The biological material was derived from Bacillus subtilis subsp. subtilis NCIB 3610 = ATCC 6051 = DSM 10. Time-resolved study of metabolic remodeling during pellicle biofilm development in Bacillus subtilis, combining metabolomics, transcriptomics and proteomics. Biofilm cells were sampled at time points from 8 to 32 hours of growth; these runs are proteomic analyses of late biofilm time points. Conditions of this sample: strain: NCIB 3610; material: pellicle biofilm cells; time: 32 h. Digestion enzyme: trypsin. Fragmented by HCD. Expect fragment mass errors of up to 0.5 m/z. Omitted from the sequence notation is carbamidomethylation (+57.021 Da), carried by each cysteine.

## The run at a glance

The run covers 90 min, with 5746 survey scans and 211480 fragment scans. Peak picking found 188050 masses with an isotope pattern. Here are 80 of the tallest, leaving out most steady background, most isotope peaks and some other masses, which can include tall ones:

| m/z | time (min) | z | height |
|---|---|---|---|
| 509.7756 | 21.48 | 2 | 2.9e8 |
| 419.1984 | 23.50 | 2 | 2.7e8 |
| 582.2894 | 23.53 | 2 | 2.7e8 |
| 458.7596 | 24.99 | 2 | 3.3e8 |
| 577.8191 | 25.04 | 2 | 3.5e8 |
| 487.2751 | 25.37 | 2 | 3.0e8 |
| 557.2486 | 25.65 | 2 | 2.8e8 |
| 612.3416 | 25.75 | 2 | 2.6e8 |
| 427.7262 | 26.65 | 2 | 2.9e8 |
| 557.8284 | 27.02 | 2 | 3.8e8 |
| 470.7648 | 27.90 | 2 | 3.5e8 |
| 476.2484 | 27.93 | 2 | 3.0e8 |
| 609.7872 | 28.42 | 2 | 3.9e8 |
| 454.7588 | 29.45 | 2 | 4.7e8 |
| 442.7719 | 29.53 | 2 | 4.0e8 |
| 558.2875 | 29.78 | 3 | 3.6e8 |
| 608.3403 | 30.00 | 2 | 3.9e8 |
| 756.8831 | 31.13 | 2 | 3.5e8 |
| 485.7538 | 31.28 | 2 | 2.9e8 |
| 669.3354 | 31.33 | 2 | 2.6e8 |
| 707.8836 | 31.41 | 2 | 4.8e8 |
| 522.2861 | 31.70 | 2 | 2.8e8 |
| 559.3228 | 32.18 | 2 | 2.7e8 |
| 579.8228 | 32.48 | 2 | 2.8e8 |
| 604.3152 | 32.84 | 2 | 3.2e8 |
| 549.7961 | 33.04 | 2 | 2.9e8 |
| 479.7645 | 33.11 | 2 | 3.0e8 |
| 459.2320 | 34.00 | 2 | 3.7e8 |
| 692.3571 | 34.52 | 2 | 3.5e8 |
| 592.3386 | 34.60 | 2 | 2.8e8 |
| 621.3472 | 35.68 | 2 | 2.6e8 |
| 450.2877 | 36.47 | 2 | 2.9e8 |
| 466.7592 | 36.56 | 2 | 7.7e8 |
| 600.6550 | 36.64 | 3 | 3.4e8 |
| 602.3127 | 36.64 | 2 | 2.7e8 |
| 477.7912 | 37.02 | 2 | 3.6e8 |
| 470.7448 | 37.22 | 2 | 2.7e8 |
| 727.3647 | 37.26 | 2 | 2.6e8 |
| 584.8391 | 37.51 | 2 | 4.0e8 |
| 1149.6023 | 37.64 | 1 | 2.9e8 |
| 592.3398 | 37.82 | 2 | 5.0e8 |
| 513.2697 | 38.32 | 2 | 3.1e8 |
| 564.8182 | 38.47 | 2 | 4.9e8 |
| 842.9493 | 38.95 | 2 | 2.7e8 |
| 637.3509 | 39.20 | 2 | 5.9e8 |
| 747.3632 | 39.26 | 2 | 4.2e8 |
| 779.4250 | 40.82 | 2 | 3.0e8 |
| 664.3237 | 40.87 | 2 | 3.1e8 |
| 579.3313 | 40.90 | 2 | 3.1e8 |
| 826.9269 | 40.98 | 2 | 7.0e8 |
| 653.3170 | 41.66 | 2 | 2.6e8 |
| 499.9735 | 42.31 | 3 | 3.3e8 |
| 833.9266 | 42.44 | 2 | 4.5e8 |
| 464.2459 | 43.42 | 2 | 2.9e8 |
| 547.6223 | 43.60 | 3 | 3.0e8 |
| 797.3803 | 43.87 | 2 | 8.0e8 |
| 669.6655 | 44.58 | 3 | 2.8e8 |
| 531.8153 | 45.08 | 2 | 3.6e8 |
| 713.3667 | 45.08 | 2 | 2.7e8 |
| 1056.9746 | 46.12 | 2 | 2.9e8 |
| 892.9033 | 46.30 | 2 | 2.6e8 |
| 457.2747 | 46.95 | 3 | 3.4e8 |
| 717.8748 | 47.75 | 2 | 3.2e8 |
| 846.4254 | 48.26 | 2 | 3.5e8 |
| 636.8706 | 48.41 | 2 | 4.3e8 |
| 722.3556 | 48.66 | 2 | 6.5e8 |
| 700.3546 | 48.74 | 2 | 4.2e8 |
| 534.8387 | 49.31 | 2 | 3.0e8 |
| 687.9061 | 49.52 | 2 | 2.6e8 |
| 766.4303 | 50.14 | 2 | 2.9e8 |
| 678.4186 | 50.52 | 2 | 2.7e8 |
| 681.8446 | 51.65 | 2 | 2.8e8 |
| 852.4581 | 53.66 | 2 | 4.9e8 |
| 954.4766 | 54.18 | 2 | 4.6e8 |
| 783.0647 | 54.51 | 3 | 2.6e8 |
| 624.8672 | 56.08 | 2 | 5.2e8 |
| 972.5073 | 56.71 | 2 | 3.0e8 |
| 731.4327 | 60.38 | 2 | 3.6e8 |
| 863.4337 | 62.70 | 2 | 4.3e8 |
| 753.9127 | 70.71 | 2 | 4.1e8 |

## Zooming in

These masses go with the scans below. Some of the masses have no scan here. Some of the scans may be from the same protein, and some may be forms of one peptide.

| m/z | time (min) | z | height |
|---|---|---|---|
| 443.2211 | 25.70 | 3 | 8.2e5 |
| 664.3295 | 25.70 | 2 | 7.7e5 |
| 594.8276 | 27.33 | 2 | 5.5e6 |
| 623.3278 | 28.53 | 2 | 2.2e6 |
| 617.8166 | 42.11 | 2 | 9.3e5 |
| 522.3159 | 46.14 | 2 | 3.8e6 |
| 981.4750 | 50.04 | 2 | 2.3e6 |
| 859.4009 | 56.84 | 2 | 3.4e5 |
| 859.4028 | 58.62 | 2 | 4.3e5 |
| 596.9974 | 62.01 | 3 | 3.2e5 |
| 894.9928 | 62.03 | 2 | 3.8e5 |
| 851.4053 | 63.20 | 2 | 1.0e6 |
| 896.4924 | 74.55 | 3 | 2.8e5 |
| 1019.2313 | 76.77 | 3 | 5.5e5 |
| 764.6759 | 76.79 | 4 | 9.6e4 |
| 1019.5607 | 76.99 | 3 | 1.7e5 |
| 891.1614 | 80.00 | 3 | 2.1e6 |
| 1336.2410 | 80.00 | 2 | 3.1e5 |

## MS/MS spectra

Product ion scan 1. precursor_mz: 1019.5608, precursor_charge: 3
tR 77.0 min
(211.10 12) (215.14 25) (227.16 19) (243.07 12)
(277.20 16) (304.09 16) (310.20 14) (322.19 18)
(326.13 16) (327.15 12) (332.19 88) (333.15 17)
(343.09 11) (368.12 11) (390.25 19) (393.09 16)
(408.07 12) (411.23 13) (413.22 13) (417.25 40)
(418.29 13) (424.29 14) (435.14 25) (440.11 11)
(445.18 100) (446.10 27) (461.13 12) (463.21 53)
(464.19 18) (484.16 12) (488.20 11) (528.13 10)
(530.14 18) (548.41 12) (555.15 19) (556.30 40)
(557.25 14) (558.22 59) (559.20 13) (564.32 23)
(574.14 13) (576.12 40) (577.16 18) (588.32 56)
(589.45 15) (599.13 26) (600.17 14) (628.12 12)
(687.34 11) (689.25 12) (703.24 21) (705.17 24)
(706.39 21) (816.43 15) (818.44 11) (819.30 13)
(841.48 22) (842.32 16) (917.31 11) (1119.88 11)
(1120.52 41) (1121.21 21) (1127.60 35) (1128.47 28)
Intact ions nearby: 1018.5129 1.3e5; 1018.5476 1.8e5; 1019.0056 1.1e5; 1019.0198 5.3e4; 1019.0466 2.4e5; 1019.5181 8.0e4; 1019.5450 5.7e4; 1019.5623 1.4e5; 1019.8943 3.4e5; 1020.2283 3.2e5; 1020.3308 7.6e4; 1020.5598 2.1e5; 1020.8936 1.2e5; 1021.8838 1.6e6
Explained peaks:
y5 588.32
y6 703.24
y7 816.43
y8 917.31
y10 1127.60
y10^2+ 564.32
y15^2+ 841.48
y16^3+ 599.13
y20^2+ 1120.52
b2 243.07
b4 411.23
b5 574.14
b6 705.17
b7 818.44
b20^2+ 1121.21
b3-18 322.19
b4-18 393.09
b5-18 556.30
a2 215.14
b6-18 or y12^2+ 687.34
b5-18 13C 557.25
y5 13C 589.45
y10 13C 1128.47
Putative peptide: ELPAYMIPAYLIPLVNMPLTLN(deam)GKLDR - high, 85%
From: Plipastatin synthase subunit A (ppsA, P39845)

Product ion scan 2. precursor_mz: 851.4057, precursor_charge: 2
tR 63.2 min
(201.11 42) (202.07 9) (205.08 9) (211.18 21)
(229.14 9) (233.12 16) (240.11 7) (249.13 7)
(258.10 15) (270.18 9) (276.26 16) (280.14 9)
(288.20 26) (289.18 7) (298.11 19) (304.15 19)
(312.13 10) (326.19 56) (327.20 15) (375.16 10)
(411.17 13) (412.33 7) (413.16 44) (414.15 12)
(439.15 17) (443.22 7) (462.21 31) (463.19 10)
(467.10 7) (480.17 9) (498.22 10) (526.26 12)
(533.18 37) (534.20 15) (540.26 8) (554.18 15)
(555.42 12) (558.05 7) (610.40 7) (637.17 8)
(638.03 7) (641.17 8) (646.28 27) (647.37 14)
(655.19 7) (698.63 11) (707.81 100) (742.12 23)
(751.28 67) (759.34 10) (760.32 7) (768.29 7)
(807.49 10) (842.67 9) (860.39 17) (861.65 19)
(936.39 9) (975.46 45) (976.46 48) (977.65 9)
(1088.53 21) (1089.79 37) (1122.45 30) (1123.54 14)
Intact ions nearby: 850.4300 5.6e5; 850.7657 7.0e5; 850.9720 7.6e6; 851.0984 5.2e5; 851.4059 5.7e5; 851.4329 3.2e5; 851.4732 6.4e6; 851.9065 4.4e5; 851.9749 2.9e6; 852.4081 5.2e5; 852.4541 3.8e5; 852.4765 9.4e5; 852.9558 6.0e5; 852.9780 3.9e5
Explained peaks:
y4 480.17
y7 807.49
y8 936.39
y9 1122.45
b2 233.12
b3 304.15
b4 467.10
y3-18 375.16
y4-18 462.21
a2 205.08
a3 276.26
a4 439.15
precursor-18^2+ 842.67
y4-18 13C 463.19
y9 13C 1123.54
Putative peptide: TMAYIWEDVLSMSR - high, 90%
From: Plipastatin synthase subunit A (ppsA, P39845)

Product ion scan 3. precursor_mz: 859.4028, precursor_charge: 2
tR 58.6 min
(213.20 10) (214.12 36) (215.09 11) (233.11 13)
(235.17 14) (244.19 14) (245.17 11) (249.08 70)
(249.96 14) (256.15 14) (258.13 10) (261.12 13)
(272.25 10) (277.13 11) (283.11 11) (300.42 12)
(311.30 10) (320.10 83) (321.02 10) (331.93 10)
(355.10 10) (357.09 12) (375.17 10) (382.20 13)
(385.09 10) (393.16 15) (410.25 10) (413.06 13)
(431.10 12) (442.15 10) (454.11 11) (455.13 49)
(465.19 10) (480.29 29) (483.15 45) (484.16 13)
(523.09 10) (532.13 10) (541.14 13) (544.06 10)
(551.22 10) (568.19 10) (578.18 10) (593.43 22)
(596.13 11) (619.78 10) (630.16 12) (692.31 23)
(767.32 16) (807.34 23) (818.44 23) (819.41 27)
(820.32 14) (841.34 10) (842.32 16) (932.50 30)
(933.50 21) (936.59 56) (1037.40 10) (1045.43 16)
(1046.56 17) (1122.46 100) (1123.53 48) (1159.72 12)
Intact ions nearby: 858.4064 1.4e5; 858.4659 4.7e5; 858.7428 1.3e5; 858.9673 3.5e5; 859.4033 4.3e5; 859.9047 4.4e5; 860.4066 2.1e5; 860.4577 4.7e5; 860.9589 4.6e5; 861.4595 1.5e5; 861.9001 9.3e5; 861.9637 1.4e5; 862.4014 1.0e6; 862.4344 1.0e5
Compared with scan 2, the neutral mass is about 15.99 Da heavier. The peaks in common include that scan's y4, y7, y8 and y9. Moved by the same mass: that scan's b2 to 249.08, b3 to 320.10, b4 to 483.15.
Explained peaks:
y3 393.16
y4 480.29
y5 593.43
y6 692.31
y7 807.34
y8 936.59
y9 1122.46
b2 249.08
b3 320.10
b4 483.15
b5 596.13
y3-18 375.17
b4-18 465.19
b5-18 578.18
a4 455.13
a5 568.19
b4 13C 484.16
y9 13C 1123.53
Putative peptide: TM(ox)AYIWEDVLSMSR - very high, 99%
From: Plipastatin synthase subunit A (ppsA, P39845)

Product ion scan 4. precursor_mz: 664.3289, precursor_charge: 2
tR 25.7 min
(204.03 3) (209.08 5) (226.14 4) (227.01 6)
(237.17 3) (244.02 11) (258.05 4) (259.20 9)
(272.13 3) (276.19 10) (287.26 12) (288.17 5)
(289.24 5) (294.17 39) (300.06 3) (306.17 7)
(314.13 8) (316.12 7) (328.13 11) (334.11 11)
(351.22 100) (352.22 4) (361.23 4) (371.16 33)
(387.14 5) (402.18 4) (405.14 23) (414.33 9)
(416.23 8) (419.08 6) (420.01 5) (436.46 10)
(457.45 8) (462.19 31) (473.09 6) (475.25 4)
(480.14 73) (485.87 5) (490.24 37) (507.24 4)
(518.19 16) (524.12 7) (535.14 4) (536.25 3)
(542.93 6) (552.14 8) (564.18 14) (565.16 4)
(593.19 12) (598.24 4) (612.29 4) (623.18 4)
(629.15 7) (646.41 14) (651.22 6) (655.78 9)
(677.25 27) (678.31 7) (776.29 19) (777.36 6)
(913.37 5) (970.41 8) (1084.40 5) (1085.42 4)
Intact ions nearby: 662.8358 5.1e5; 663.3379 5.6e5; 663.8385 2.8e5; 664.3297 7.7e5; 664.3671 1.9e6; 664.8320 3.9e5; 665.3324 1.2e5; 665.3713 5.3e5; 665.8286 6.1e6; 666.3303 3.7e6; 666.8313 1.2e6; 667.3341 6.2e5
Explained peaks:
y4 564.18
y5 677.25
y6 776.29
y7 913.37
y7^2+ 457.45
y8 970.41
y9 1084.40
b2 244.02
b5 552.14
b6 651.22
y2-17 272.13
y3-17 419.08
b2-17 227.01
b5-17 535.14
a4 387.14
a5 524.12
a6 623.18
y4 13C 565.16
y5 13C 678.31
y6 13C 777.36
Putative peptide: DQNGHVIQFNR - very high, 99%
From: Plipastatin synthase subunit A (ppsA, P39845)

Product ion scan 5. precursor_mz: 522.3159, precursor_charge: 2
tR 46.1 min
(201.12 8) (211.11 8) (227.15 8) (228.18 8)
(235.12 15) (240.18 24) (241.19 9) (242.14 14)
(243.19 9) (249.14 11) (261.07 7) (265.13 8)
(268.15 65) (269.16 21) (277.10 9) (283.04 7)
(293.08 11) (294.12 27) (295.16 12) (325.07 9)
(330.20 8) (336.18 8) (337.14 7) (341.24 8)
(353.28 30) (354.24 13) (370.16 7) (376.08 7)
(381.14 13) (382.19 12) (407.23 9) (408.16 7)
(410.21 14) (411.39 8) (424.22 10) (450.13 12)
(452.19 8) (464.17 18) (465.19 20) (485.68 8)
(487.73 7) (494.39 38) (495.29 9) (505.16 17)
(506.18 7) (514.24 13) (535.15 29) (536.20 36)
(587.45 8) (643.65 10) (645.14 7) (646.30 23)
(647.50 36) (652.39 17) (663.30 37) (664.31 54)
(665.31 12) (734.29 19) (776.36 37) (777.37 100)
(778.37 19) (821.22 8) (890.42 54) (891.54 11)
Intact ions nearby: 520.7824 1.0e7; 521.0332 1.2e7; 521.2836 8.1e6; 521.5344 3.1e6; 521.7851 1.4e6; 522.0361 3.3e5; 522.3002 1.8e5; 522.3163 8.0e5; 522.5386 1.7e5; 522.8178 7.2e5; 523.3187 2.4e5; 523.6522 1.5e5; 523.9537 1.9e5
Explained peaks:
y2 294.12
y3 407.23
y4 464.17
y5 535.15
y6 663.30
y7 776.36
b4 381.14
y2-17 277.10
y6-17 646.30
b3 or y5^2+ 268.15
Putative peptide: GPLLQAGLFK - very high, 99%
From: Plipastatin synthase subunit A (ppsA, P39845)

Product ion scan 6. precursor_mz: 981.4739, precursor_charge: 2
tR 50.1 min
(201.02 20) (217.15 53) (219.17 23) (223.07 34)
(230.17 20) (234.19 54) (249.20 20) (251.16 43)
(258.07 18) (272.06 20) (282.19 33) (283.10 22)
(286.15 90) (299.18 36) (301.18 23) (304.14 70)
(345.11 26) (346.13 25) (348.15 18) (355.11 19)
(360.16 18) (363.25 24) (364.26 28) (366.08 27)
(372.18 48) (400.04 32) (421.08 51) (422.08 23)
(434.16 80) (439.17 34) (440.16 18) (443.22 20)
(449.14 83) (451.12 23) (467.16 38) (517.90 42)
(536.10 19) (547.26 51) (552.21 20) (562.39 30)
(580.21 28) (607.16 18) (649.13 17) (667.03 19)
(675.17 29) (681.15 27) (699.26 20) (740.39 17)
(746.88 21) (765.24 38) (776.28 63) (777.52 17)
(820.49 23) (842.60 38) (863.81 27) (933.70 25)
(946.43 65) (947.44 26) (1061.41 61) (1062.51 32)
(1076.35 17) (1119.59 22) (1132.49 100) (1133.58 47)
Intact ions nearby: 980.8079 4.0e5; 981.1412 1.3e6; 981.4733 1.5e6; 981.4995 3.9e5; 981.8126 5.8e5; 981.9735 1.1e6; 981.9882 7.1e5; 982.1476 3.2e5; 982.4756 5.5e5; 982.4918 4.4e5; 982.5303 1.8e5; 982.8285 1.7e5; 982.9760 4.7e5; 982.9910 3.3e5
Explained peaks:
y2 234.19
y3 363.25
y4 434.16
y5 547.26
y6 675.17
y7 776.28
y9 946.43
y10 1061.41
y11 1132.49
b2 217.15
b3 304.14
b4 467.16
b5 580.21
b6 667.03
y3-18 345.11
b3-18 286.15
b4-18 449.14
b6-18 649.13
a5 552.21
y9 13C 947.44
y10 13C 1062.51
y11 13C 1133.58
Putative peptide: TDSYLSYADGLTQIAESK - very high, 99%
From: Plipastatin synthase subunit A (ppsA, P39845)

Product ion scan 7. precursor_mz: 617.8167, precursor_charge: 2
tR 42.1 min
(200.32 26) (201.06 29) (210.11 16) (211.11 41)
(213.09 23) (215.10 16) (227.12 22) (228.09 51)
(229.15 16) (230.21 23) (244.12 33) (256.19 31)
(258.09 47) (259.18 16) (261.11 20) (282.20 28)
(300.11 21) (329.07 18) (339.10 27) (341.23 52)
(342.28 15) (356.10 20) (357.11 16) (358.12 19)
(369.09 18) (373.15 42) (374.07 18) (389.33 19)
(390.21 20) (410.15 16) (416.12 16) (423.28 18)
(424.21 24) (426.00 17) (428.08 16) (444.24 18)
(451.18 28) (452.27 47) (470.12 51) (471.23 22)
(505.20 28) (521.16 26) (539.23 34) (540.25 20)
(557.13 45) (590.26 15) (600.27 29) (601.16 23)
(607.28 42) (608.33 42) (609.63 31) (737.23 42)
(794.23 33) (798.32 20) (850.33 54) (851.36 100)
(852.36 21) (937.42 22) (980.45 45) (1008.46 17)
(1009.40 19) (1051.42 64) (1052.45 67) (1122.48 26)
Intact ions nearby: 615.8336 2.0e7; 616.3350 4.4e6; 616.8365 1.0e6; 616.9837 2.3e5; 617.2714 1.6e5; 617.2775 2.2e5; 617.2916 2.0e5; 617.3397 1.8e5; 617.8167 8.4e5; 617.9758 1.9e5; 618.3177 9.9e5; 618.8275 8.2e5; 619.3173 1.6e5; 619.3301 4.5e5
Explained peaks:
y3 389.33
y5 607.28
y7 850.33
y7^2+ 426.00
b3 256.19
y5-17 590.26
b5-18 424.21
a3 228.09
precursor-17^2+ 609.63
Putative peptide: LAAEGWSMTIR - high, 90%
From: Plipastatin synthase subunit A (ppsA, P39845)

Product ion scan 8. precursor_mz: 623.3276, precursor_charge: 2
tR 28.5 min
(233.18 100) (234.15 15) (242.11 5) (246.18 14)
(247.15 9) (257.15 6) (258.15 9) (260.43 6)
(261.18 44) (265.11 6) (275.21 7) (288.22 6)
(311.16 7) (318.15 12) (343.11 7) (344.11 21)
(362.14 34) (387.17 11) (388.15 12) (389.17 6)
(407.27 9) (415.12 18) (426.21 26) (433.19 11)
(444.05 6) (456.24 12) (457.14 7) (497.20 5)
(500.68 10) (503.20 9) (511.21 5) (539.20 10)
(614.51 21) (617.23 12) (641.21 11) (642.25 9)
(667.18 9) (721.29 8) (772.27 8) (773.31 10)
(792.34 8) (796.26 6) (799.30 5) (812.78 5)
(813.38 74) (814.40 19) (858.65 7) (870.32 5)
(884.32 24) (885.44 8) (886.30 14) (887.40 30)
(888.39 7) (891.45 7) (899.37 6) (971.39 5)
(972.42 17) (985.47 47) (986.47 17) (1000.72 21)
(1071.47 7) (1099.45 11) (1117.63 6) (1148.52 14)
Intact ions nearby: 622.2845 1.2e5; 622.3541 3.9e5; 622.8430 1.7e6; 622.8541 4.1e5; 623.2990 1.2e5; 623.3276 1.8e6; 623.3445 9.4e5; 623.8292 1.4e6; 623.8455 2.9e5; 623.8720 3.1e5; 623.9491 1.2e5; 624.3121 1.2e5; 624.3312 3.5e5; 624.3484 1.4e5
Explained peaks:
y2 275.21
y3 388.15
y4 503.20
y5 617.23
y7 813.38
y7^2+ 407.27
y8 884.32
y9 985.47
y10 1148.52
b2 261.18
b3 362.14
b4 433.19
b9 971.39
b10 1099.45
y2-18 257.15
y2-17 258.15
y7-17 796.26
b3-18 344.11
b4-18 415.12
a2 233.18
a10 1071.47
precursor-18^2+ 614.51
y7 13C 814.40
y8 13C 885.44
y9 13C 986.47
Putative peptide: PYTAPVNDLQK - high, 90%; PYTAPVNDIQK - very low, 10%
The sequence fits with Ile and with Leu.
From: Plipastatin synthase subunit A (ppsA, P39845)

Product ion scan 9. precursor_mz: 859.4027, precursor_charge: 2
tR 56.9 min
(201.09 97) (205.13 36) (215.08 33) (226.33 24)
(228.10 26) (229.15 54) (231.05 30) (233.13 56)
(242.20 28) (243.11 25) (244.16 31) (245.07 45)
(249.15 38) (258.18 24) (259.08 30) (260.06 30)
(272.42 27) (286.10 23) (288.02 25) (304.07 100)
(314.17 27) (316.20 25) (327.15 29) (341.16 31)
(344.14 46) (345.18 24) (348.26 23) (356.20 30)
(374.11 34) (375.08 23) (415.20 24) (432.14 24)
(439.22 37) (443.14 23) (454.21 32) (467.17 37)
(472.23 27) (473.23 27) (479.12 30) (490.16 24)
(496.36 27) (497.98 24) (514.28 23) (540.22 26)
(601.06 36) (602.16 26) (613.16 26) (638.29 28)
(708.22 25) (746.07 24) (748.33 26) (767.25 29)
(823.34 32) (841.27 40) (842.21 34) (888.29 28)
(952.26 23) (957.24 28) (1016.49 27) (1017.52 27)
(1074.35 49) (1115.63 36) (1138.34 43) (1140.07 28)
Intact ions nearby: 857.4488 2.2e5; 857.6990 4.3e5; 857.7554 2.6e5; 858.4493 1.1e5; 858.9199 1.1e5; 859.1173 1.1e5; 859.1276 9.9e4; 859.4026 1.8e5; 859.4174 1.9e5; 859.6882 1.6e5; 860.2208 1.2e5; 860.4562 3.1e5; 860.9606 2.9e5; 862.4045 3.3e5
Relative to scan 2, this peptide measures about 15.99 Da heavier. The peaks in common include scan 2's b2, b3 and b4. Moved by the same mass: that scan's y7 to 823.34, y8 to 952.26, y9 to 1138.34.
Explained peaks:
y7 823.34
y8 952.26
y9 1138.34
b2 233.13
b3 304.07
b4 467.17
b2-18 215.08
b3-18 286.10
b6-18 748.33
a2 205.13
y6 or y11^2+ 708.22
Putative peptide: TMAYIWEDVLSM(ox)SR - very high, 99%
From: Plipastatin synthase subunit A (ppsA, P39845)

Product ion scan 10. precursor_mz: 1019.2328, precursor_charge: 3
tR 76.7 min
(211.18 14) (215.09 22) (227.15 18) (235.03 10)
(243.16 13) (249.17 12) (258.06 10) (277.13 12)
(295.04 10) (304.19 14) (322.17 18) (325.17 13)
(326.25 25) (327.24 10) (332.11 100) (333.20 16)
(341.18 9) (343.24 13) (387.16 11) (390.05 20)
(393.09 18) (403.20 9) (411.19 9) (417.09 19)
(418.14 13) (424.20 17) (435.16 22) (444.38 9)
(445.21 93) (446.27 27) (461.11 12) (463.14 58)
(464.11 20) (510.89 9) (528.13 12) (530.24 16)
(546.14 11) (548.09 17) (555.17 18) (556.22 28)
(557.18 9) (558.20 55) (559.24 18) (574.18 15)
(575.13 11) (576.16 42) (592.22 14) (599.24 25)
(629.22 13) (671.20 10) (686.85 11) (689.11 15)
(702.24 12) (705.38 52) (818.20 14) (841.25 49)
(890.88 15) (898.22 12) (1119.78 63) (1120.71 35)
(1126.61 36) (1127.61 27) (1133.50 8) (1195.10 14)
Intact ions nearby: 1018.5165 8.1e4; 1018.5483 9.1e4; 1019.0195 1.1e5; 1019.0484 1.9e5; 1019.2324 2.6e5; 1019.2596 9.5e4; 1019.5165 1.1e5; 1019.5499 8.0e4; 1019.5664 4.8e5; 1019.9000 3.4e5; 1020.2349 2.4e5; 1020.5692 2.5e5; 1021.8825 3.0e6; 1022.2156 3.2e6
Compared with scan 1, the neutral mass is about 0.98 Da lighter. The peaks in common include that scan's b2, b4, b5, b6 and y15^2+.
Explained peaks:
y3 403.20
y6 702.24
y10 1126.61
y15^2+ 841.25
y20^2+ 1119.78
b2 243.16
b4 411.19
b5 574.18
b6 705.38
b3-18 322.17
b5-18 556.22
a2 215.09
b5-18 13C 557.18
y10 13C 1127.61
Putative peptide: ELPAYMIPAYLIPLVNMPLTLNGKLDR - high, 90%
From: Plipastatin synthase subunit A (ppsA, P39845)

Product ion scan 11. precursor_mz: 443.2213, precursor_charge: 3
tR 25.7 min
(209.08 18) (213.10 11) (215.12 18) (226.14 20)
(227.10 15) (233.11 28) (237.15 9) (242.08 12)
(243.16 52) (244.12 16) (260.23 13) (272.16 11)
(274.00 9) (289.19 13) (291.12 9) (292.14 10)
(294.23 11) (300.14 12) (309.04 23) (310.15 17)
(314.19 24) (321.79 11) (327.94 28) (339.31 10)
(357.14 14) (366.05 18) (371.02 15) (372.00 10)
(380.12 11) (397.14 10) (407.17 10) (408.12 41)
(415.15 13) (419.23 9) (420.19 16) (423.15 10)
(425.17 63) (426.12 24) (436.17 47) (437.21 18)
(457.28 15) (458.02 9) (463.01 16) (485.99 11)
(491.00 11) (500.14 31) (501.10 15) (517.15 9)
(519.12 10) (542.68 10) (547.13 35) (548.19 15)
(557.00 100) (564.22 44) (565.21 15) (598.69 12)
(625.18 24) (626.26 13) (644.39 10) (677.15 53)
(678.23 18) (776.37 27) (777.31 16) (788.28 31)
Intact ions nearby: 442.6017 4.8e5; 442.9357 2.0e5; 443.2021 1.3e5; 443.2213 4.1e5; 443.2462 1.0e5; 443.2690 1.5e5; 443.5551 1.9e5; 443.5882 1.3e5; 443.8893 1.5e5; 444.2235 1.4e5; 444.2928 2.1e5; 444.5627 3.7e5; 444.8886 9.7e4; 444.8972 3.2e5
The same neutral mass as scan 4, in a different charge state and at about the same time. Recurring here: that scan's y4, y5, y6 and y7^2+.
Explained peaks:
y2 289.19
y3 436.17
y4 564.22
y5 677.15
y5^2+ 339.31
y6 776.37
y7^2+ 457.28
y8^2+ 485.99
y9^2+ 542.68
b4 415.15
b4-18 397.14
y3 13C 437.21
y4 13C 565.21
y5 13C 678.23
y6 13C 777.31
Putative peptide: DQNGHVIQFNR - very high, 99%
From: Plipastatin synthase subunit A (ppsA, P39845)

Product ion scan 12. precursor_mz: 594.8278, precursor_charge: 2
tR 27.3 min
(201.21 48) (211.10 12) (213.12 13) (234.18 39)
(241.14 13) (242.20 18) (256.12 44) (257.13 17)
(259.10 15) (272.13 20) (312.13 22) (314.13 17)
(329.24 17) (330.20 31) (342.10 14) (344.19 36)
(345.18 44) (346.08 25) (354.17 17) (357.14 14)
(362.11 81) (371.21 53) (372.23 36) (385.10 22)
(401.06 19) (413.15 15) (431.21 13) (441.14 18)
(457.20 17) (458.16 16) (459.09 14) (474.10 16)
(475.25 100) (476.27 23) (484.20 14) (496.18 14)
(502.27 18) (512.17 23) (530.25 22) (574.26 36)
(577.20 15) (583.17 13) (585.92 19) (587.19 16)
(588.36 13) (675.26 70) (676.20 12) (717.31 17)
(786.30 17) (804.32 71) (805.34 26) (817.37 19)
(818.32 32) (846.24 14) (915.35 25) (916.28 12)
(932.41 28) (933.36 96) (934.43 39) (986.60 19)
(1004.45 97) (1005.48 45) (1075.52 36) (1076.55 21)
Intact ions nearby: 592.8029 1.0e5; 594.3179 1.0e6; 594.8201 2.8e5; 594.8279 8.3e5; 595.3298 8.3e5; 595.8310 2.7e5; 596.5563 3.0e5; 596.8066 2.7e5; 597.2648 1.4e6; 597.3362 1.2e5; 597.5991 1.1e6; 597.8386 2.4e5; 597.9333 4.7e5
Explained peaks:
y2 234.18
y3 362.11
y4 475.25
y5 574.26
y6 675.26
y7 804.32
y8 933.36
y9 1004.45
y10 1075.52
b3 256.12
b4 385.10
y4-18 457.20
b5-18 496.18
a4 357.14
a6 587.19
precursor-18^2+ 585.92
y4 13C 476.27
y6 13C 676.20
y7 13C 805.34
y8 13C 934.43
y9 13C 1005.48
y10 13C 1076.55
Putative peptide: LAAEETVIQSK - very high, 99%
From: Plipastatin synthase subunit A (ppsA, P39845)

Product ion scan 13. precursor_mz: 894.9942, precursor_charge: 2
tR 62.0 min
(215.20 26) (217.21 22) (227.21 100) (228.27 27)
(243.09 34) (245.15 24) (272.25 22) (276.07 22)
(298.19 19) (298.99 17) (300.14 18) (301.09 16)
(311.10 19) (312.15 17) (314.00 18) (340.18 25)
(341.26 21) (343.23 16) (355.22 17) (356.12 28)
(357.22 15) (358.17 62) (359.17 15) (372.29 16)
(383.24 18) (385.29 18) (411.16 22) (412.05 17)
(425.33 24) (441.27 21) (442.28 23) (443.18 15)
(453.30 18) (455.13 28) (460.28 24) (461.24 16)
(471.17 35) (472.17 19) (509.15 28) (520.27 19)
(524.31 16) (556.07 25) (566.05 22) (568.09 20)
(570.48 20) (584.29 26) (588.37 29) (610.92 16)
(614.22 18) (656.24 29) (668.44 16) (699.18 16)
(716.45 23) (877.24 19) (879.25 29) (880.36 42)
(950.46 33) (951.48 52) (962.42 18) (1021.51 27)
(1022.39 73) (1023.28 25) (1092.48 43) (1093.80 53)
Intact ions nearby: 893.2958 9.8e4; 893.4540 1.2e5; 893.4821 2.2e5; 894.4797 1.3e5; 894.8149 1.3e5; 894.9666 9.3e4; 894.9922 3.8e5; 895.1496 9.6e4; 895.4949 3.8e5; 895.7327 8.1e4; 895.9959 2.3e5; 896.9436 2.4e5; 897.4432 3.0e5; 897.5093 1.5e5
Explained peaks:
y2 276.07
y4 460.28
y5 588.37
y6 716.45
y7 879.25
y8 950.46
y9 1021.51
y10 1092.48
b2 227.21
b3 340.18
b5 584.29
y4-18 442.28
a4 441.27
Putative peptide: ILLEDLAAAYQQALEK - very high, 99%
From: Plipastatin synthase subunit A (ppsA, P39845)

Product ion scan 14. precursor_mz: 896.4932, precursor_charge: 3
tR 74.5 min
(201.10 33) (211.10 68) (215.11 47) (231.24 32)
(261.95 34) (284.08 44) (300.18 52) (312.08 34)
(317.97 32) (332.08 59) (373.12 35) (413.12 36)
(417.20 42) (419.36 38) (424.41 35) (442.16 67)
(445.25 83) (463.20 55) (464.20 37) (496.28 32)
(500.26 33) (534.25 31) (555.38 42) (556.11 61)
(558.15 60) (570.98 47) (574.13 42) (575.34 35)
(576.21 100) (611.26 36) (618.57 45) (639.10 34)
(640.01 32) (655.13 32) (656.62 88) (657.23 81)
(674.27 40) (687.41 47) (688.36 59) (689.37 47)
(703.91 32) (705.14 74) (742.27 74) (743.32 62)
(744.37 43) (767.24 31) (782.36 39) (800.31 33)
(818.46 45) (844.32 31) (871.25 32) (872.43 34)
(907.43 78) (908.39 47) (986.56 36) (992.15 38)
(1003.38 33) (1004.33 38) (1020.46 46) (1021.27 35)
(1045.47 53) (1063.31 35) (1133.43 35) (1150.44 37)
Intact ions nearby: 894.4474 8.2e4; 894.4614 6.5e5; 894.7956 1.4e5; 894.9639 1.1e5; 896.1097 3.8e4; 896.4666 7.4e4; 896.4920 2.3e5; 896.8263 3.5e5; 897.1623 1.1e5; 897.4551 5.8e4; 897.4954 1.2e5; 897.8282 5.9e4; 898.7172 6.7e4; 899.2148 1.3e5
Relative to scan 1, the neutral mass is about 369.20 Da lighter. The peaks in common include that scan's b5 and b6. Moved by the same mass, divided by the ion's charge: that scan's y15^2+ to 656.62 (y12^2+ here).
Explained peaks:
y3 317.97
y7 742.27
y9 1003.38
y12^2+ 656.62
y18^2+ 992.15
b5 574.13
b6 705.14
b12^2+ 688.36
a2 215.11
a3 312.08
Putative peptide: ELPAYMIPAYLIPLVNM(ox)PLTLNGK - high, 90%
From: Plipastatin synthase subunit A (ppsA, P39845)

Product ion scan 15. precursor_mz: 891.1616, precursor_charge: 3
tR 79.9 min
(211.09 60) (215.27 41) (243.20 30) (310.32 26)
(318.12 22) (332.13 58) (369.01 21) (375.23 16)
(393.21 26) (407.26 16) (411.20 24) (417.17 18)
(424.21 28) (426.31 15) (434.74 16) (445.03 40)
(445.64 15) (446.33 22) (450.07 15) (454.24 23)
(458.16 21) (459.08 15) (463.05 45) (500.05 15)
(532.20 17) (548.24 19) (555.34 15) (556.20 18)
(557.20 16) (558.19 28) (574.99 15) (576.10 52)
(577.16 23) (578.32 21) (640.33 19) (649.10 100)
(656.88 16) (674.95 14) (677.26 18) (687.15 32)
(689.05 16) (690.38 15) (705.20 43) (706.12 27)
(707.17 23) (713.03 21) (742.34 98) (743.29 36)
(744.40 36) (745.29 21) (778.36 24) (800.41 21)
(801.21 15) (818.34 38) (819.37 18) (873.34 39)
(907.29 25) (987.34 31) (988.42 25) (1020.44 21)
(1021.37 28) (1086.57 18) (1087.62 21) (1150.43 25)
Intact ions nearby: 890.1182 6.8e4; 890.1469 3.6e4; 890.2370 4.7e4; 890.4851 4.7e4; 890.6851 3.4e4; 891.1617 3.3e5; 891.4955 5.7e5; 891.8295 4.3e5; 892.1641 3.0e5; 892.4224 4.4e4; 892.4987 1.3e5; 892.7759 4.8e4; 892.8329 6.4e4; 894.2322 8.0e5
Compared with scan 14, the neutral mass is about 15.99 Da lighter. Shared peaks include that scan's b6, y3 and y7. Moved by the same mass, divided by the ion's charge: scan 14's y9 to 987.34, y12^2+ to 649.10.
Explained peaks:
y3 318.12
y5 532.20
y7 742.34
y8 873.34
y9 987.34
y10 1086.57
y12^2+ 649.10
b4 411.20
b6 705.20
b7 818.34
b5-18 556.20
a6 677.26
y7 13C 743.29
b7 13C 819.37
Putative peptide: ELPAYMIPAYLIPLVNMPLTLNGK - high, 90%
From: Plipastatin synthase subunit A (ppsA, P39845)

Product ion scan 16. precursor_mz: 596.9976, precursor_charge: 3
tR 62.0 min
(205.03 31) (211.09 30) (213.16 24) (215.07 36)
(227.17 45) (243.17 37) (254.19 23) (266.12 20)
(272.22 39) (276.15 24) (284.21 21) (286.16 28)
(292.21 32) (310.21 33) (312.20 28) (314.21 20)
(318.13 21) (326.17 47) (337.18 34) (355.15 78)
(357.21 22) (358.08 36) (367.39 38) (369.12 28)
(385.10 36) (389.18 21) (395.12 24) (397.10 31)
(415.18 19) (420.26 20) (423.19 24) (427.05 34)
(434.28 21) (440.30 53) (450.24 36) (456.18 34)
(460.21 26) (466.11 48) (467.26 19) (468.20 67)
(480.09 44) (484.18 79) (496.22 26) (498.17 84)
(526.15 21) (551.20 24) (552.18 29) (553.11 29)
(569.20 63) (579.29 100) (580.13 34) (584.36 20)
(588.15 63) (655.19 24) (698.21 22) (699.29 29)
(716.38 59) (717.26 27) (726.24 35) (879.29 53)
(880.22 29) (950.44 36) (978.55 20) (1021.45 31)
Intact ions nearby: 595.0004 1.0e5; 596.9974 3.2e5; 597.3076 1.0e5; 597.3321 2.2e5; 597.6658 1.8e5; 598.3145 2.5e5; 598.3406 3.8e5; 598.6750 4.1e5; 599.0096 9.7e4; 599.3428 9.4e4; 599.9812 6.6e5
Same neutral mass as scan 13, in a different charge state and at about the same time. Shared peaks include scan 13's b5, y2, y4, y5, y6, y7, y8 and y9.
Explained peaks:
y2 276.15
y3 389.18
y4 460.21
y5 588.15
y6 716.38
y7 879.29
y7^2+ 440.30
y8 950.44
y9 1021.45
b2 227.17
b5 584.36
b8^2+ 420.26
b9^2+ 456.18
y6-17 699.29
a3 312.20
y6 13C 717.26
y7 13C 880.22
Putative peptide: ILLEDLAAAYQQALEK - very high, 99%
From: Plipastatin synthase subunit A (ppsA, P39845)

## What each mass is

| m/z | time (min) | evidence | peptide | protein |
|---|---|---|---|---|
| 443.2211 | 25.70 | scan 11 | DQNGHVIQFNR | ppsA |
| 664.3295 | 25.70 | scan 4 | DQNGHVIQFNR | ppsA |
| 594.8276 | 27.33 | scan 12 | LAAEETVIQSK | ppsA |
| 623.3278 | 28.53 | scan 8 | PYTAPVNDLQK | ppsA |
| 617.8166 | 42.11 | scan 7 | LAAEGWSMTIR | ppsA |
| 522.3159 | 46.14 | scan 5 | GPLLQAGLFK | ppsA |
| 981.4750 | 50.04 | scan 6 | TDSYLSYADGLTQIAESK | ppsA |
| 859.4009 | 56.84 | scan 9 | TMAYIWEDVLSM(ox)SR | ppsA |
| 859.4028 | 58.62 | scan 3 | TM(ox)AYIWEDVLSMSR | ppsA |
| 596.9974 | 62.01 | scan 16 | ILLEDLAAAYQQALEK | ppsA |
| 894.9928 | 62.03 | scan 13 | ILLEDLAAAYQQALEK | ppsA |
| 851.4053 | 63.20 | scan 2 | TMAYIWEDVLSMSR | ppsA |
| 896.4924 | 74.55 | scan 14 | ELPAYMIPAYLIPLVNM(ox)PLTLNGK | ppsA |
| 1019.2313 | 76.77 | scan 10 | ELPAYMIPAYLIPLVNMPLTLNGKLDR | ppsA |
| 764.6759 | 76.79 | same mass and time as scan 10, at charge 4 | ELPAYMIPAYLIPLVNMPLTLNGKLDR | ppsA |
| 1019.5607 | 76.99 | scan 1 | ELPAYMIPAYLIPLVNMPLTLN(deam)GKLDR | ppsA |
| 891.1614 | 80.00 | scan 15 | ELPAYMIPAYLIPLVNMPLTLNGK | ppsA |
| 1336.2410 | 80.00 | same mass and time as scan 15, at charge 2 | ELPAYMIPAYLIPLVNMPLTLNGK | ppsA |

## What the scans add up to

- Scans 1, 2, 3, 4, 5, 6, 7, 8, 9, 10, 11, 12, 13, 14, 15 and 16: 10 peptides of Plipastatin synthase subunit A (ppsA, P39845). These scans cover residues 1965-1991, 2004-2028, 2052-2062, 2151-2161, 2192-2202, 2208-2217, 2240-2255 and 2264-2281 of its 2561 residues.